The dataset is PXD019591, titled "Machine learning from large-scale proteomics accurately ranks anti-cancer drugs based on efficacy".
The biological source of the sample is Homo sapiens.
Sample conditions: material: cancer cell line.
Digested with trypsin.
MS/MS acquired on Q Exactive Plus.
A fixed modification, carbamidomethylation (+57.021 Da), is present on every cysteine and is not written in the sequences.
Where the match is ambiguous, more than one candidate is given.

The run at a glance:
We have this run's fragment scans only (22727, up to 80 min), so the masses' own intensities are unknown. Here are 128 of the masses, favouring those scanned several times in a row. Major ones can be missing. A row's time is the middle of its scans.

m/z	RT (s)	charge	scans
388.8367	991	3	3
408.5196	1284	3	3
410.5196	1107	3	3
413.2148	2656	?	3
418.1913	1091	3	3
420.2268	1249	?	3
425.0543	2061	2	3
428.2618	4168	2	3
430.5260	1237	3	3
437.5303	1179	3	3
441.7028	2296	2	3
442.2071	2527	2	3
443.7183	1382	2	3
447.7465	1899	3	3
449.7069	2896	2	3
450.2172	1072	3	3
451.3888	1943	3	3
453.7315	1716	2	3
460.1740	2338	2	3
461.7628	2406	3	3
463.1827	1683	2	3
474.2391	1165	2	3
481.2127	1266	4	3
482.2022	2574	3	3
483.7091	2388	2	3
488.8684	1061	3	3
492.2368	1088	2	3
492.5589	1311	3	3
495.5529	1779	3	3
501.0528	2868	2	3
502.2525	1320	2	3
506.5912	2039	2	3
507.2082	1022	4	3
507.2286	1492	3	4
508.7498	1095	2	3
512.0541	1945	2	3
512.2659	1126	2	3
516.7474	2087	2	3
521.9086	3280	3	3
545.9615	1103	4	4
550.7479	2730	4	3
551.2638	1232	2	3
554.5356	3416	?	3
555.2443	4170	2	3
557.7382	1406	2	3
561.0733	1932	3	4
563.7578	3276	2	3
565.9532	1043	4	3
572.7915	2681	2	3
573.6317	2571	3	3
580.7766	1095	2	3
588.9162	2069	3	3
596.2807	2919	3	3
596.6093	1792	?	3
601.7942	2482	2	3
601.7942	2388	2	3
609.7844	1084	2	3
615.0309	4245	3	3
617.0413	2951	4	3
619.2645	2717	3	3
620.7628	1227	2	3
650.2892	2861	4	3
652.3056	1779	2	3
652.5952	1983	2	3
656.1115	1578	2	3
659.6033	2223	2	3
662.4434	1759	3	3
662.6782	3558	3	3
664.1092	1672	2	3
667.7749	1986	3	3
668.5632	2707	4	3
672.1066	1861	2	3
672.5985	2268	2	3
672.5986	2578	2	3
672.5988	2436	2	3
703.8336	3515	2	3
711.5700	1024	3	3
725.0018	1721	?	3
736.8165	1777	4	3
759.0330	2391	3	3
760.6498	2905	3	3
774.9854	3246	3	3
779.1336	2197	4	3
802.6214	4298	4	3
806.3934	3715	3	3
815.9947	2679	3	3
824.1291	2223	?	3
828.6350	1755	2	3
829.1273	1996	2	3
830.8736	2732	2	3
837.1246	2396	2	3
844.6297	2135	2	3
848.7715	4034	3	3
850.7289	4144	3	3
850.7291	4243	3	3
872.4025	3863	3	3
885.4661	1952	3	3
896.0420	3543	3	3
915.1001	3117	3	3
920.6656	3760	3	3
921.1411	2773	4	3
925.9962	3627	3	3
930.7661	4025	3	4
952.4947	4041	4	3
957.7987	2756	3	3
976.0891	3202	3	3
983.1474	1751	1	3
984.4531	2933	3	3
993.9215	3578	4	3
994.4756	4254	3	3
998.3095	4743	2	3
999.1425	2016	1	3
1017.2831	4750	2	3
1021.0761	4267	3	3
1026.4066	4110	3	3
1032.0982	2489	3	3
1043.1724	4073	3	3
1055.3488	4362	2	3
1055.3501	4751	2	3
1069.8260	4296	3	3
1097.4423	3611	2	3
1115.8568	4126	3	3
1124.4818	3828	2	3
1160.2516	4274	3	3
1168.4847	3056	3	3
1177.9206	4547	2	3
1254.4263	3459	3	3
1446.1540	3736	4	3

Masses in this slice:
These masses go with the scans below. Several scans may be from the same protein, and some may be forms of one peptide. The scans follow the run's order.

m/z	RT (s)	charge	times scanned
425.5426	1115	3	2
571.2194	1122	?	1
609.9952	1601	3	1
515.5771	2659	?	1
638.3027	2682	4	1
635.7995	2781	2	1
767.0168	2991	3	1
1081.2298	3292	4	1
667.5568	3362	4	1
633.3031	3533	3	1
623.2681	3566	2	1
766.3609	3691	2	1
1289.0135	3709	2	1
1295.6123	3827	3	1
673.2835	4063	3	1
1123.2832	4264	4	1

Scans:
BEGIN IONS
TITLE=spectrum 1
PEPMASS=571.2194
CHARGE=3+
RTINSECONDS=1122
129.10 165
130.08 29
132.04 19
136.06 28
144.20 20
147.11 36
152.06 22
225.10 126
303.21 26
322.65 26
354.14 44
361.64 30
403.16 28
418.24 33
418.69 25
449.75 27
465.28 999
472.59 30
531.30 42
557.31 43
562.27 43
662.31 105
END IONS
Peptide call: SHES[+79.9663]PSDTEEDDRK (confidence 0.65) or SHESPS[+79.9663]DTEEDDRK (confidence 0.25)
Positional isomers that this scan does not fully resolve.
What each peak is (best match): 129.10 -> y1-H2O | 147.11 -> y1 | 225.10 -> b2 | 303.21 -> y2 | 322.65 -> y5-H2O²⁺ | 354.14 -> b3 | 361.64 -> b7-H3PO4²⁺ | 418.24 -> y3 | 662.31 -> y5

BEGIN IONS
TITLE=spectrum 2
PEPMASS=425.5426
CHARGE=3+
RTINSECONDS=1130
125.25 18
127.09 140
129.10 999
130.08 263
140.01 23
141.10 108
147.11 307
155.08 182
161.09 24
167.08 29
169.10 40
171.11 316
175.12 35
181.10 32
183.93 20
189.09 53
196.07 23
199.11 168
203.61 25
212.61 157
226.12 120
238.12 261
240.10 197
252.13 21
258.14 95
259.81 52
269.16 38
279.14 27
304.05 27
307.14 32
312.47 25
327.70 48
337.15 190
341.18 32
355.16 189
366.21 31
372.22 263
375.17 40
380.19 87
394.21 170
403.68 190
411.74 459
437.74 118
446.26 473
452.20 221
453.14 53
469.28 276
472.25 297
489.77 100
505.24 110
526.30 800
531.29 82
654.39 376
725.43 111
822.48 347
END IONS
Peptide call: PTSS[+79.9663]PAKGPPQK (confidence 0.95) or PTS[+79.9663]SPAKGPPQK (confidence 0.05)
Positional isomers that this scan does not fully resolve.
What each peak is (best match): 127.09 -> internal-GP-CO | 129.10 -> y1-H2O | 130.08 -> y1-NH3 | 141.10 -> internal-PA-CO | 147.11 -> y1 | 155.08 -> internal-GP | 161.09 -> internal-TS-CO | 169.10 -> internal-PA | 171.11 -> a2 | 181.10 -> b2-H2O | 189.09 -> internal-TS | 199.11 -> b2 | 226.12 -> internal-PQ | 252.13 -> internal-GPP | 258.14 -> a3 | 327.70 -> y6²⁺ | 355.16 -> b4-H3PO4 | 372.22 -> y3 | 375.17 -> b7²⁺ | 380.19 -> internal-GPPQ | 403.68 -> b8²⁺ | 411.74 -> y8²⁺ | 446.26 -> y9-H3PO4²⁺ | 452.20 -> b9²⁺ | 453.14 -> b4 | 469.28 -> y4 | 489.77 -> y10-H3PO4²⁺ | 526.30 -> y5 | 654.39 -> y6 | 725.43 -> y7 | 822.48 -> y8

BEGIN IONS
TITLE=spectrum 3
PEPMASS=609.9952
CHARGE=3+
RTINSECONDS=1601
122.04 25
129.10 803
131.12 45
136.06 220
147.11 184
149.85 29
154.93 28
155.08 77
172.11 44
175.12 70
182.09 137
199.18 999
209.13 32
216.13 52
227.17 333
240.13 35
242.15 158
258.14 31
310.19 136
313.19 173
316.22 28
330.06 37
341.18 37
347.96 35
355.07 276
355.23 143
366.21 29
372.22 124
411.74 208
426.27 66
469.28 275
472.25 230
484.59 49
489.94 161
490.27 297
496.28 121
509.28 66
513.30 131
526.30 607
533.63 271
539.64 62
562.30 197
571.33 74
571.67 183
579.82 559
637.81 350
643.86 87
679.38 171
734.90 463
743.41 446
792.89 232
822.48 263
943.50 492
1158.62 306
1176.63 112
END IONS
Relative to scan 2, this peptide measures about 553.36 Da heavier. Shared peaks include scan 2's y1, y3, y4, y5, y8 and y8²⁺.
Peptide call: ILQAKPTSS[+79.9663]PAKGPPQK (confidence 0.70) or ILQAKPTS[+79.9663]SPAKGPPQK (confidence 0.20) or ILQAKPT[+79.9663]SSPAKGPPQK (confidence 0.10)
Positional isomers that this scan does not fully resolve.
What each peak is (best match): 129.10 -> y1-H2O | 147.11 -> y1 | 199.18 -> a2 | 227.17 -> b2 | 258.14 -> y2-NH3 | 313.19 -> internal-LQA | 355.23 -> b3 | 372.22 -> y3 | 411.74 -> y8²⁺ | 426.27 -> b4 | 469.28 -> y4 | 526.30 -> y5 | 637.81 -> y12²⁺ | 792.89 -> y15-NH3²⁺ | 822.48 -> y8 | 1176.63 -> y12-H3PO4

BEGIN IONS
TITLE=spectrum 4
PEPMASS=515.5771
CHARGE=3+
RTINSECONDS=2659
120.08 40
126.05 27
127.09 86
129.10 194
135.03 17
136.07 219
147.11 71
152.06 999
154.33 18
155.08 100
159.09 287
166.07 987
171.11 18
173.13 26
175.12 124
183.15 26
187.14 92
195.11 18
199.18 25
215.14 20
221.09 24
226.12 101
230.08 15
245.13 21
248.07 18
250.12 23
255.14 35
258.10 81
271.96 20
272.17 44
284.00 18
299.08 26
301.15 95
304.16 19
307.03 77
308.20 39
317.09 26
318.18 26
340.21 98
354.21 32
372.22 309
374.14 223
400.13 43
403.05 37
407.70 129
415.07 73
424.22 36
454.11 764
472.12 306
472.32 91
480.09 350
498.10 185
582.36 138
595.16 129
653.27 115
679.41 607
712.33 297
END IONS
Peptide call: CSS[+79.9663]PTVGPPPLPQK (confidence 0.80) or CS[+79.9663]SPTVGPPPLPQK (confidence 0.05)
Positional isomers that this scan does not fully resolve.
What each peak is (best match): 129.10 -> y1-H2O | 147.11 -> y1 | 248.07 -> b2 | 317.09 -> b3-H3PO4 | 340.21 -> y6²⁺ | 372.22 -> y3 | 415.07 -> b3 | 582.36 -> y5 | 595.16 -> b5-H2O | 679.41 -> y6

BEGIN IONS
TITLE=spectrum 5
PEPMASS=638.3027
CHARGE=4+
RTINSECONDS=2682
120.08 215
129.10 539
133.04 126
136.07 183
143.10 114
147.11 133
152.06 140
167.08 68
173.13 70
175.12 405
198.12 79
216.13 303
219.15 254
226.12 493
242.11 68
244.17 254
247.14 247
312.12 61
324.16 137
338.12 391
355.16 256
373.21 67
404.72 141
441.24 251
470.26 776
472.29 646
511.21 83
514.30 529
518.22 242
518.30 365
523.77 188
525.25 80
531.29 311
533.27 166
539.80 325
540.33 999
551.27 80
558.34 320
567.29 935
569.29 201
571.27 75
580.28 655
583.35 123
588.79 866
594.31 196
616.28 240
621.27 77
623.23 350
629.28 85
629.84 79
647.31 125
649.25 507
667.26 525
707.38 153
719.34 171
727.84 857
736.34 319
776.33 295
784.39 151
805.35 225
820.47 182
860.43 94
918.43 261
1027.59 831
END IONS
Peptide call: RT[+79.9663]PTMPQEEAAACPPHILPPEK (confidence 0.90)
What each peak is: 129.10 -> y1-H2O | 133.04 -> immonium C(cam) | 147.11 -> y1 | 338.12 -> b2 | 355.16 -> internal-PQE | 373.21 -> y3 | 470.26 -> y4 | 511.21 -> b8²⁺ | 514.30 -> y9²⁺ | 558.34 -> internal-PPHIL | 569.29 -> b5-H3PO4 | 583.35 -> y5 | 594.31 -> y10²⁺ | 629.84 -> y11²⁺ | 649.25 -> b5-H2O | 667.26 -> b5 | 1027.59 -> y9

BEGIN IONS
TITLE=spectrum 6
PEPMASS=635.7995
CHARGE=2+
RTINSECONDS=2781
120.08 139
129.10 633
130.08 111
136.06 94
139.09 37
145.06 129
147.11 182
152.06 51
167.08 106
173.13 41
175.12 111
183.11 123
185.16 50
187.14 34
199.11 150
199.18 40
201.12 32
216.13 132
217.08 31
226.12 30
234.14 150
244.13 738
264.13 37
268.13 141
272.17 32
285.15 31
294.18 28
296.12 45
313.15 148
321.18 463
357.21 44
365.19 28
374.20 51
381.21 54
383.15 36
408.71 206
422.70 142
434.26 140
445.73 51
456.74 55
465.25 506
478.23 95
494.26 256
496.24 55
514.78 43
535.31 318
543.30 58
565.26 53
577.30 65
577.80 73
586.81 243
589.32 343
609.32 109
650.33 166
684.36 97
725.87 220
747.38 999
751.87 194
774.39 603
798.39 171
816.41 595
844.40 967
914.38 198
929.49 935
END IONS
Peptide call: SGVLS[+79.9663]PDTISSK (confidence 0.99)
What each peak is: 129.10 -> y1-H2O | 130.08 -> y1-NH3 | 145.06 -> b2 | 147.11 -> y1 | 173.13 -> internal-IS-CO | 183.11 -> internal-IS-H2O | 201.12 -> internal-IS | 216.13 -> a3 | 217.08 -> internal-DT | 226.12 -> b3-H2O | 234.14 -> y2 | 244.13 -> b3 | 321.18 -> y3 | 365.19 -> y7-H2O²⁺ | 374.20 -> y7²⁺ | 408.71 -> y8-H3PO4²⁺ | 434.26 -> y4 | 465.25 -> y9-H3PO4²⁺ | 514.78 -> y10-H3PO4²⁺ | 535.31 -> y5 | 586.81 -> p-H3PO4²⁺ | 650.33 -> y6 | 747.38 -> y7 | 816.41 -> y8-H3PO4 | 914.38 -> y8 | 929.49 -> y9-H3PO4

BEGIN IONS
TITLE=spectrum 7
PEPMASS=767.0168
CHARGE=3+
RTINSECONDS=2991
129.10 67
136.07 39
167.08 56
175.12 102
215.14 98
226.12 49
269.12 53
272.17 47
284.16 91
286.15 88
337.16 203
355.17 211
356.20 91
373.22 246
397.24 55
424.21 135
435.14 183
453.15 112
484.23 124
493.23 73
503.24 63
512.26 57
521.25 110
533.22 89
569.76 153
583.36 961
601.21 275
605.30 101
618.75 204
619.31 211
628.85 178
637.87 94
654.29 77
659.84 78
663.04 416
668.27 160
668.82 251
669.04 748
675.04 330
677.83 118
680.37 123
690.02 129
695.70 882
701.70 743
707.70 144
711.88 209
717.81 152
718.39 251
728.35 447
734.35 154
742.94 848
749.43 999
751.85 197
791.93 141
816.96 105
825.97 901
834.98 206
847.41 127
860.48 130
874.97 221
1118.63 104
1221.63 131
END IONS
Peptide call: ERS[+79.9663]PS[+79.9663]PLRGNVVPS[+79.9663]PLPTR (confidence 0.98)
What each peak is: 175.12 -> y1 | 269.12 -> b2-NH3 | 286.15 -> b2 | 355.17 -> b3-H3PO4 | 356.20 -> y3-NH3 | 373.22 -> y3 | 424.21 -> y7²⁺ | 435.14 -> b3-H2O | 453.15 -> b3 | 493.23 -> b8-H3PO4²⁺ | 533.22 -> b8-H2O²⁺ | 583.36 -> y5 | 618.75 -> b10-H2O²⁺ | 637.87 -> y12-H3PO4²⁺ | 677.83 -> b12-H3PO4²⁺ | 742.94 -> y14-H3PO4²⁺ | 749.43 -> y7-H3PO4 | 791.93 -> y14²⁺ | 847.41 -> y7 | 874.97 -> y16-H3PO4²⁺ | 1118.63 -> y11-H3PO4

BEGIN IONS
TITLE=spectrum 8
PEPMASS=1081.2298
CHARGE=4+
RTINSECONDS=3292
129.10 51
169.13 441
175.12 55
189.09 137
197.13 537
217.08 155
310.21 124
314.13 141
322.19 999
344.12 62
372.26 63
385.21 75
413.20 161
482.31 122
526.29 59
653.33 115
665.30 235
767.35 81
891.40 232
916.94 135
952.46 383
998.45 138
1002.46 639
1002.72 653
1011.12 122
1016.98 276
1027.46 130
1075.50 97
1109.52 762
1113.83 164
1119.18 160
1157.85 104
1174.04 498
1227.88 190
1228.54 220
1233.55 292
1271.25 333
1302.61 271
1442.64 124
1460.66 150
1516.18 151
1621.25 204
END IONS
Peptide call: SEPVINNDNPLES[+79.9663]NDEKEGQEATCSRPQIVPEPMDFR (confidence 0.90)
What each peak is: 169.13 -> internal-PV-CO | 175.12 -> y1 | 189.09 -> a2 | 197.13 -> internal-PV | 217.08 -> b2 | 310.21 -> internal-PVI | 314.13 -> b3 | 322.19 -> y2 | 344.12 -> internal-PMD | 385.21 -> a4 | 413.20 -> b4 | 526.29 -> b5 | 653.33 -> internal-PVINND | 665.30 -> y5 | 891.40 -> y7 | 916.94 -> y15²⁺ | 952.46 -> y16²⁺ | 1016.98 -> y17²⁺ | 1109.52 -> y19²⁺ | 1113.83 -> y28³⁺ | 1174.04 -> y20²⁺ | 1302.61 -> y22²⁺ | 1516.18 -> y26-H3PO4²⁺ | 1621.25 -> y28-H3PO4²⁺

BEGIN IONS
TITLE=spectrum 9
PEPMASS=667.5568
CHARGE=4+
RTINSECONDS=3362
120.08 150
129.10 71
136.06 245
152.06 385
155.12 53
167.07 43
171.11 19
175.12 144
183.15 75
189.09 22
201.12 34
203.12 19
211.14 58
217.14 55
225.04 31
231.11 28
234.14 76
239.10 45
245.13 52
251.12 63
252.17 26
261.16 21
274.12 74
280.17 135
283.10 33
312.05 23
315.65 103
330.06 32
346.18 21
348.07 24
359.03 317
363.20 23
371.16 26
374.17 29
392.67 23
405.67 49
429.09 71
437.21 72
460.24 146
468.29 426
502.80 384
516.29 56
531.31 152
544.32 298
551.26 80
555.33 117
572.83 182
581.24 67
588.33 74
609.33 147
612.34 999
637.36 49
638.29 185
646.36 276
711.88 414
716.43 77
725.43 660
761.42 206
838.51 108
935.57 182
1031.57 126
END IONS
Peptide call: TPFECS[+79.9663]QSEVMFLSLDKKPESK (confidence 0.40) or T[+79.9663]PFECSQSEVMFLSLDKKPESK (confidence 0.30) or TPFECSQS[+79.9663]EVMFLSLDKKPESK (confidence 0.20)
Positional isomers that this scan does not fully resolve.
What each peak is (best match): 120.08 -> immonium F | 129.10 -> y1-H2O | 171.11 -> a2 | 234.14 -> y2 | 346.18 -> b3 | 374.17 -> internal-PFE | 460.24 -> y4 | 516.29 -> y9²⁺ | 572.83 -> y10²⁺ | 588.33 -> y5 | 637.36 -> y11-H2O²⁺ | 646.36 -> y11²⁺ | 711.88 -> y12²⁺ | 716.43 -> y6 | 761.42 -> y13²⁺ | 1031.57 -> y9

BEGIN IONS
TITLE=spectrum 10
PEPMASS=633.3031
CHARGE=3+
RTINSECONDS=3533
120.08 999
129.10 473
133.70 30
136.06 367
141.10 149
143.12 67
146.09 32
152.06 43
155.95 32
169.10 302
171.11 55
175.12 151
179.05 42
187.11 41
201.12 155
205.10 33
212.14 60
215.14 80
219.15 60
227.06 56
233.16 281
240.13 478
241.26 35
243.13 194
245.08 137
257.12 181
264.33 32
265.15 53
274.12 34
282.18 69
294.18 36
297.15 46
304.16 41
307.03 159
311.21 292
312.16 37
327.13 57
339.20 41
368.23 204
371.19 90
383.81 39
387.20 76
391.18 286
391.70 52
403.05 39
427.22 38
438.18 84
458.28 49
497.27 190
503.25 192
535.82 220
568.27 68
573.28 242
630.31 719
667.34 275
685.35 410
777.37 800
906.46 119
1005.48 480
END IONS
Peptide call: LEQQSVPAAVFGS[+79.9663]LKED (confidence 0.90)
What each peak is: 120.08 -> immonium F | 141.10 -> internal-PA-CO | 143.12 -> internal-AV-CO | 169.10 -> internal-PA | 171.11 -> internal-AV | 187.11 -> internal-SV | 205.10 -> internal-FG | 215.14 -> a2 | 240.13 -> internal-PAA | 243.13 -> b2 | 245.08 -> y2-H2O | 257.12 -> internal-QQ | 327.13 -> y5-H2O²⁺ | 339.20 -> internal-VPAA | 371.19 -> b3 | 391.18 -> y3 | 438.18 -> y7²⁺ | 568.27 -> b5-H2O | 573.28 -> y5-H3PO4 | 630.31 -> y6-H3PO4 | 667.34 -> b6-H2O | 685.35 -> b6 | 777.37 -> y7-H3PO4 | 906.46 -> b9-H2O

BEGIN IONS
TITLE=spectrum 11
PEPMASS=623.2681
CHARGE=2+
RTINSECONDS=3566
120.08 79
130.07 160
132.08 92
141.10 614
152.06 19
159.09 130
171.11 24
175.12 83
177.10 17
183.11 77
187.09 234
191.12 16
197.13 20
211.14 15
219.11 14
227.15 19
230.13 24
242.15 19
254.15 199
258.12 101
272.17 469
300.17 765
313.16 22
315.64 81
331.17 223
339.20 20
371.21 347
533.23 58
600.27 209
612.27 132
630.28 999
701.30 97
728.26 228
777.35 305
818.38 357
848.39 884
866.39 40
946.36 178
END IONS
Peptide call: LWAFPSDSS[+79.9663]R (confidence 0.50) or LWAFPSDS[+79.9663]SR (confidence 0.40) or LWAFPS[+79.9663]DSSR (confidence 0.05)
Positional isomers that this scan does not fully resolve.
What each peak is (best match): 120.08 -> immonium F | 159.09 -> immonium W | 175.12 -> y1 | 191.12 -> internal-AF-CO | 219.11 -> internal-AF | 230.13 -> internal-WA-CO | 258.12 -> internal-WA | 272.17 -> a2 | 300.17 -> b2 | 315.64 -> y6-H3PO4²⁺ | 331.17 -> y3-H3PO4 | 371.21 -> b3 | 533.23 -> y5-H3PO4 | 630.28 -> y6-H3PO4 | 728.26 -> y6 | 777.35 -> y7-H3PO4 | 848.39 -> y8-H3PO4 | 946.36 -> y8

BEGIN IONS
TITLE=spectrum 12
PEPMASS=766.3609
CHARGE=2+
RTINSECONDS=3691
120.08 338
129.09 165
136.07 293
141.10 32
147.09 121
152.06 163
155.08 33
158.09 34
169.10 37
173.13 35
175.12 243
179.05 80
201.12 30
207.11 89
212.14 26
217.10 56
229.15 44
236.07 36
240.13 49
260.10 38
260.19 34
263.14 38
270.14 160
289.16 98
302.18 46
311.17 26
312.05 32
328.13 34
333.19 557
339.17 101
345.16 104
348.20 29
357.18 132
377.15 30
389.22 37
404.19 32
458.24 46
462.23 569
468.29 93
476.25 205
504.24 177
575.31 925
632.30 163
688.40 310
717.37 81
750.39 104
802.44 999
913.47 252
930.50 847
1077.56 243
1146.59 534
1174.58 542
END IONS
Peptide call: SSIS[+79.9663]FQNIIEGTR (confidence 0.95)
What each peak is: 120.08 -> immonium F | 158.09 -> y1-NH3 | 173.13 -> internal-SI-CO | 175.12 -> y1 | 201.12 -> internal-SI | 270.14 -> b3-H2O | 333.19 -> y3 | 357.18 -> b4-H3PO4 | 462.23 -> y4 | 504.24 -> b5-H3PO4 | 575.31 -> y5 | 632.30 -> b6-H3PO4 | 688.40 -> y6 | 717.37 -> p-H3PO4²⁺ | 802.44 -> y7 | 913.47 -> y8-NH3 | 930.50 -> y8 | 1077.56 -> y9 | 1146.59 -> y10-H3PO4

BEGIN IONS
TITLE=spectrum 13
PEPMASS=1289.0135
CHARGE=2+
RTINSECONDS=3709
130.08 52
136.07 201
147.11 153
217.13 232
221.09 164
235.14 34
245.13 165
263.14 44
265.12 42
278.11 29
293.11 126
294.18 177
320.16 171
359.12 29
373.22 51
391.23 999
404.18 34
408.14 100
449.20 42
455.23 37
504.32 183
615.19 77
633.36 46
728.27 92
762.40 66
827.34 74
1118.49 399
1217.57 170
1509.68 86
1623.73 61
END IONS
Peptide call: YGVYEDENYEVGS[+79.9663]DDEEIPFK (confidence 0.99)
What each peak is: 130.08 -> y1-NH3 | 136.07 -> immonium Y | 147.11 -> y1 | 217.13 -> internal-PF-CO | 221.09 -> b2 | 235.14 -> internal-VY-CO | 245.13 -> internal-PF | 263.14 -> internal-VY | 265.12 -> internal-YE-CO | 278.11 -> internal-NY | 293.11 -> internal-YE | 294.18 -> y2 | 320.16 -> b3 | 359.12 -> internal-DEN | 373.22 -> y3-H2O | 391.23 -> y3 | 408.14 -> internal-YED | 449.20 -> internal-GVYE | 504.32 -> y4 | 633.36 -> y5 | 762.40 -> y6 | 1118.49 -> y10-H3PO4 | 1217.57 -> y11-H3PO4 | 1509.68 -> y13-H3PO4

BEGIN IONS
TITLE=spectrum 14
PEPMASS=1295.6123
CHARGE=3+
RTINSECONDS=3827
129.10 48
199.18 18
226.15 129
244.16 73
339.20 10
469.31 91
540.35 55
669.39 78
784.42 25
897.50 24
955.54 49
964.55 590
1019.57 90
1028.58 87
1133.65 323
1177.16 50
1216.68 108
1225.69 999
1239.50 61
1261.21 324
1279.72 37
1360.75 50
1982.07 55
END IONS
Peptide call: LLEDS[+79.9663]DS[+79.9663]EDEAAPSPLQPALRPNPTAILDEAPKPK (confidence 0.90)
What each peak is: 129.10 -> y1-H2O | 199.18 -> a2 | 226.15 -> y2-H2O | 244.16 -> y2 | 339.20 -> internal-PLQ | 469.31 -> y4 | 540.35 -> y5 | 669.39 -> y6 | 784.42 -> y7 | 897.50 -> y8 | 955.54 -> y18-H2O²⁺ | 964.55 -> y18²⁺ | 1019.57 -> y19-H2O²⁺ | 1028.58 -> y19²⁺ | 1133.65 -> y21²⁺ | 1177.16 -> y22²⁺ | 1216.68 -> y23-H2O²⁺ | 1225.69 -> y23²⁺ | 1261.21 -> y24²⁺ | 1279.72 -> y12

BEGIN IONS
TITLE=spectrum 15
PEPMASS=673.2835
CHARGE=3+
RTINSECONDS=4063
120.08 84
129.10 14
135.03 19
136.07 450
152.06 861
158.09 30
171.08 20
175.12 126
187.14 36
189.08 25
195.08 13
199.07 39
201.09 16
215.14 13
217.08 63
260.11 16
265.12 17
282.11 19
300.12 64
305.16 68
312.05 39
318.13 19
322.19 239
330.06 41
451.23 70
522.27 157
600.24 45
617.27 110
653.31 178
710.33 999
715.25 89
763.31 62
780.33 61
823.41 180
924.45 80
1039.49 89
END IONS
Peptide call: T[+79.9663]QSGNFYTDTLGMAEFR (confidence 0.70) or TQS[+79.9663]GNFYTDTLGMAEFR (confidence 0.30)
Positional isomers that this scan does not fully resolve.
What each peak is (best match): 120.08 -> immonium F | 158.09 -> y1-NH3 | 175.12 -> y1 | 187.14 -> internal-TL-CO | 199.07 -> internal-TD-H2O | 201.09 -> internal-AE | 215.14 -> internal-TL | 217.08 -> internal-TD | 260.11 -> internal-GMA | 265.12 -> internal-YT | 300.12 -> internal-TDT-H2O | 305.16 -> y2-NH3 | 318.13 -> internal-TDT | 322.19 -> y2 | 451.23 -> y3 | 522.27 -> y4 | 617.27 -> b6-H3PO4 | 653.31 -> y5 | 710.33 -> y6 | 715.25 -> b6 | 780.33 -> b7-H3PO4 | 823.41 -> y7 | 924.45 -> y8 | 1039.49 -> y9

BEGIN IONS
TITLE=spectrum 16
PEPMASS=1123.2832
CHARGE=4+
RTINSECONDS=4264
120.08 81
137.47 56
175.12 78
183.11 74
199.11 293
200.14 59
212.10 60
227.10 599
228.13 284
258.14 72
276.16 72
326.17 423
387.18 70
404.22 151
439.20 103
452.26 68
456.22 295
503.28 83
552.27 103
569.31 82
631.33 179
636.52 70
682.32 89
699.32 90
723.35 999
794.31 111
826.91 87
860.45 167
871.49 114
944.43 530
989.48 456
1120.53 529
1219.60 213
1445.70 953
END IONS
Peptide call: INNNIFSS[+79.9663]PEDDMVVAPVTHVSVTLDGIPEVMETQQVQEK (confidence 0.55) or INNNIFS[+79.9663]SPEDDMVVAPVTHVSVTLDGIPEVMETQQVQEK (confidence 0.15) or INNNIFSSPEDDMVVAPVTHVS[+79.9663]VTLDGIPEVMETQQVQEK (confidence 0.10) or INNNIFSSPEDDMVVAPVTHVSVT[+79.9663]LDGIPEVMETQQVQEK (confidence 0.05) or anything else (confidence 0.15)
Positional isomers that this scan does not fully resolve.
What each peak is (best match): 120.08 -> immonium F | 199.11 -> internal-PE-CO | 200.14 -> a2 | 227.10 -> internal-PE | 228.13 -> b2 | 258.14 -> y2-H2O | 276.16 -> y2 | 326.17 -> internal-PEV | 387.18 -> y3-NH3 | 404.22 -> y3 | 439.20 -> b4-NH3 | 456.22 -> b4 | 503.28 -> y4 | 552.27 -> b5-NH3 | 569.31 -> b5 | 631.33 -> y5 | 723.35 -> y12²⁺ | 860.45 -> y7 | 989.48 -> y8 | 1120.53 -> y9 | 1219.60 -> y10 | 1445.70 -> y12

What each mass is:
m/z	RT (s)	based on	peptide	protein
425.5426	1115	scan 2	PTSS[+79.9663]PAKGPPQK (site uncertain)	TCOF1
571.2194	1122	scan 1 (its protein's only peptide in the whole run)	SHES[+79.9663]PSDTEEDDRK (site uncertain)	FOXN3 (rests on one peptide)
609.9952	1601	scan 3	ILQAKPTSS[+79.9663]PAKGPPQK (site uncertain)	TCOF1
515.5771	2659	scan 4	CSS[+79.9663]PTVGPPPLPQK (site uncertain)	PPFIBP2
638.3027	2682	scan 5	RT[+79.9663]PTMPQEEAAACPPHILPPEK	CDK12
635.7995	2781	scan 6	SGVLS[+79.9663]PDTISSK	CENPC
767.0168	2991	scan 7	ERS[+79.9663]PS[+79.9663]PLRGNVVPS[+79.9663]PLPTR	CARHSP1
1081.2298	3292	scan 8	SEPVINNDNPLES[+79.9663]NDEKEGQEATCSRPQIVPEPMDFR	SP100
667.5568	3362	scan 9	TPFECS[+79.9663]QSEVMFLSLDKKPESK (site uncertain)	IRAK3
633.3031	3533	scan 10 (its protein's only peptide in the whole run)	LEQQSVPAAVFGS[+79.9663]LKED	XAB2 (rests on one peptide)
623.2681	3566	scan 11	LWAFPSDSS[+79.9663]R (site uncertain)	BBX
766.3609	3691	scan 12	SSIS[+79.9663]FQNIIEGTR	IRAK3
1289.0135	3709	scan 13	YGVYEDENYEVGS[+79.9663]DDEEIPFK	RNF113A
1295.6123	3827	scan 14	LLEDS[+79.9663]DS[+79.9663]EDEAAPSPLQPALRPNPTAILDEAPKPK	YJU2
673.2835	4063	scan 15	T[+79.9663]QSGNFYTDTLGMAEFR (site uncertain)	PPFIBP2
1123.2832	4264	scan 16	INNNIFSS[+79.9663]PEDDMVVAPVTHVSVTLDGIPEVMETQQVQEK (site uncertain)	ELF1

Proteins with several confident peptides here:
- Scans 2 and 3: 2 peptides of Treacle protein (TCOF1, Q13428). These scans cover residues 575-591 of its 1488 residues.
- Scans 4 and 15: 2 peptides of Liprin-beta-2 (PPFIBP2, Q8ND30). These scans cover residues 361-374 and 510-526 of its 876 residues.
- Scans 9 and 12: 2 peptides of Interleukin-1 receptor-associated kinase 3 (IRAK3, Q9Y616). These scans cover residues 151-163 and 505-526 of its 596 residues.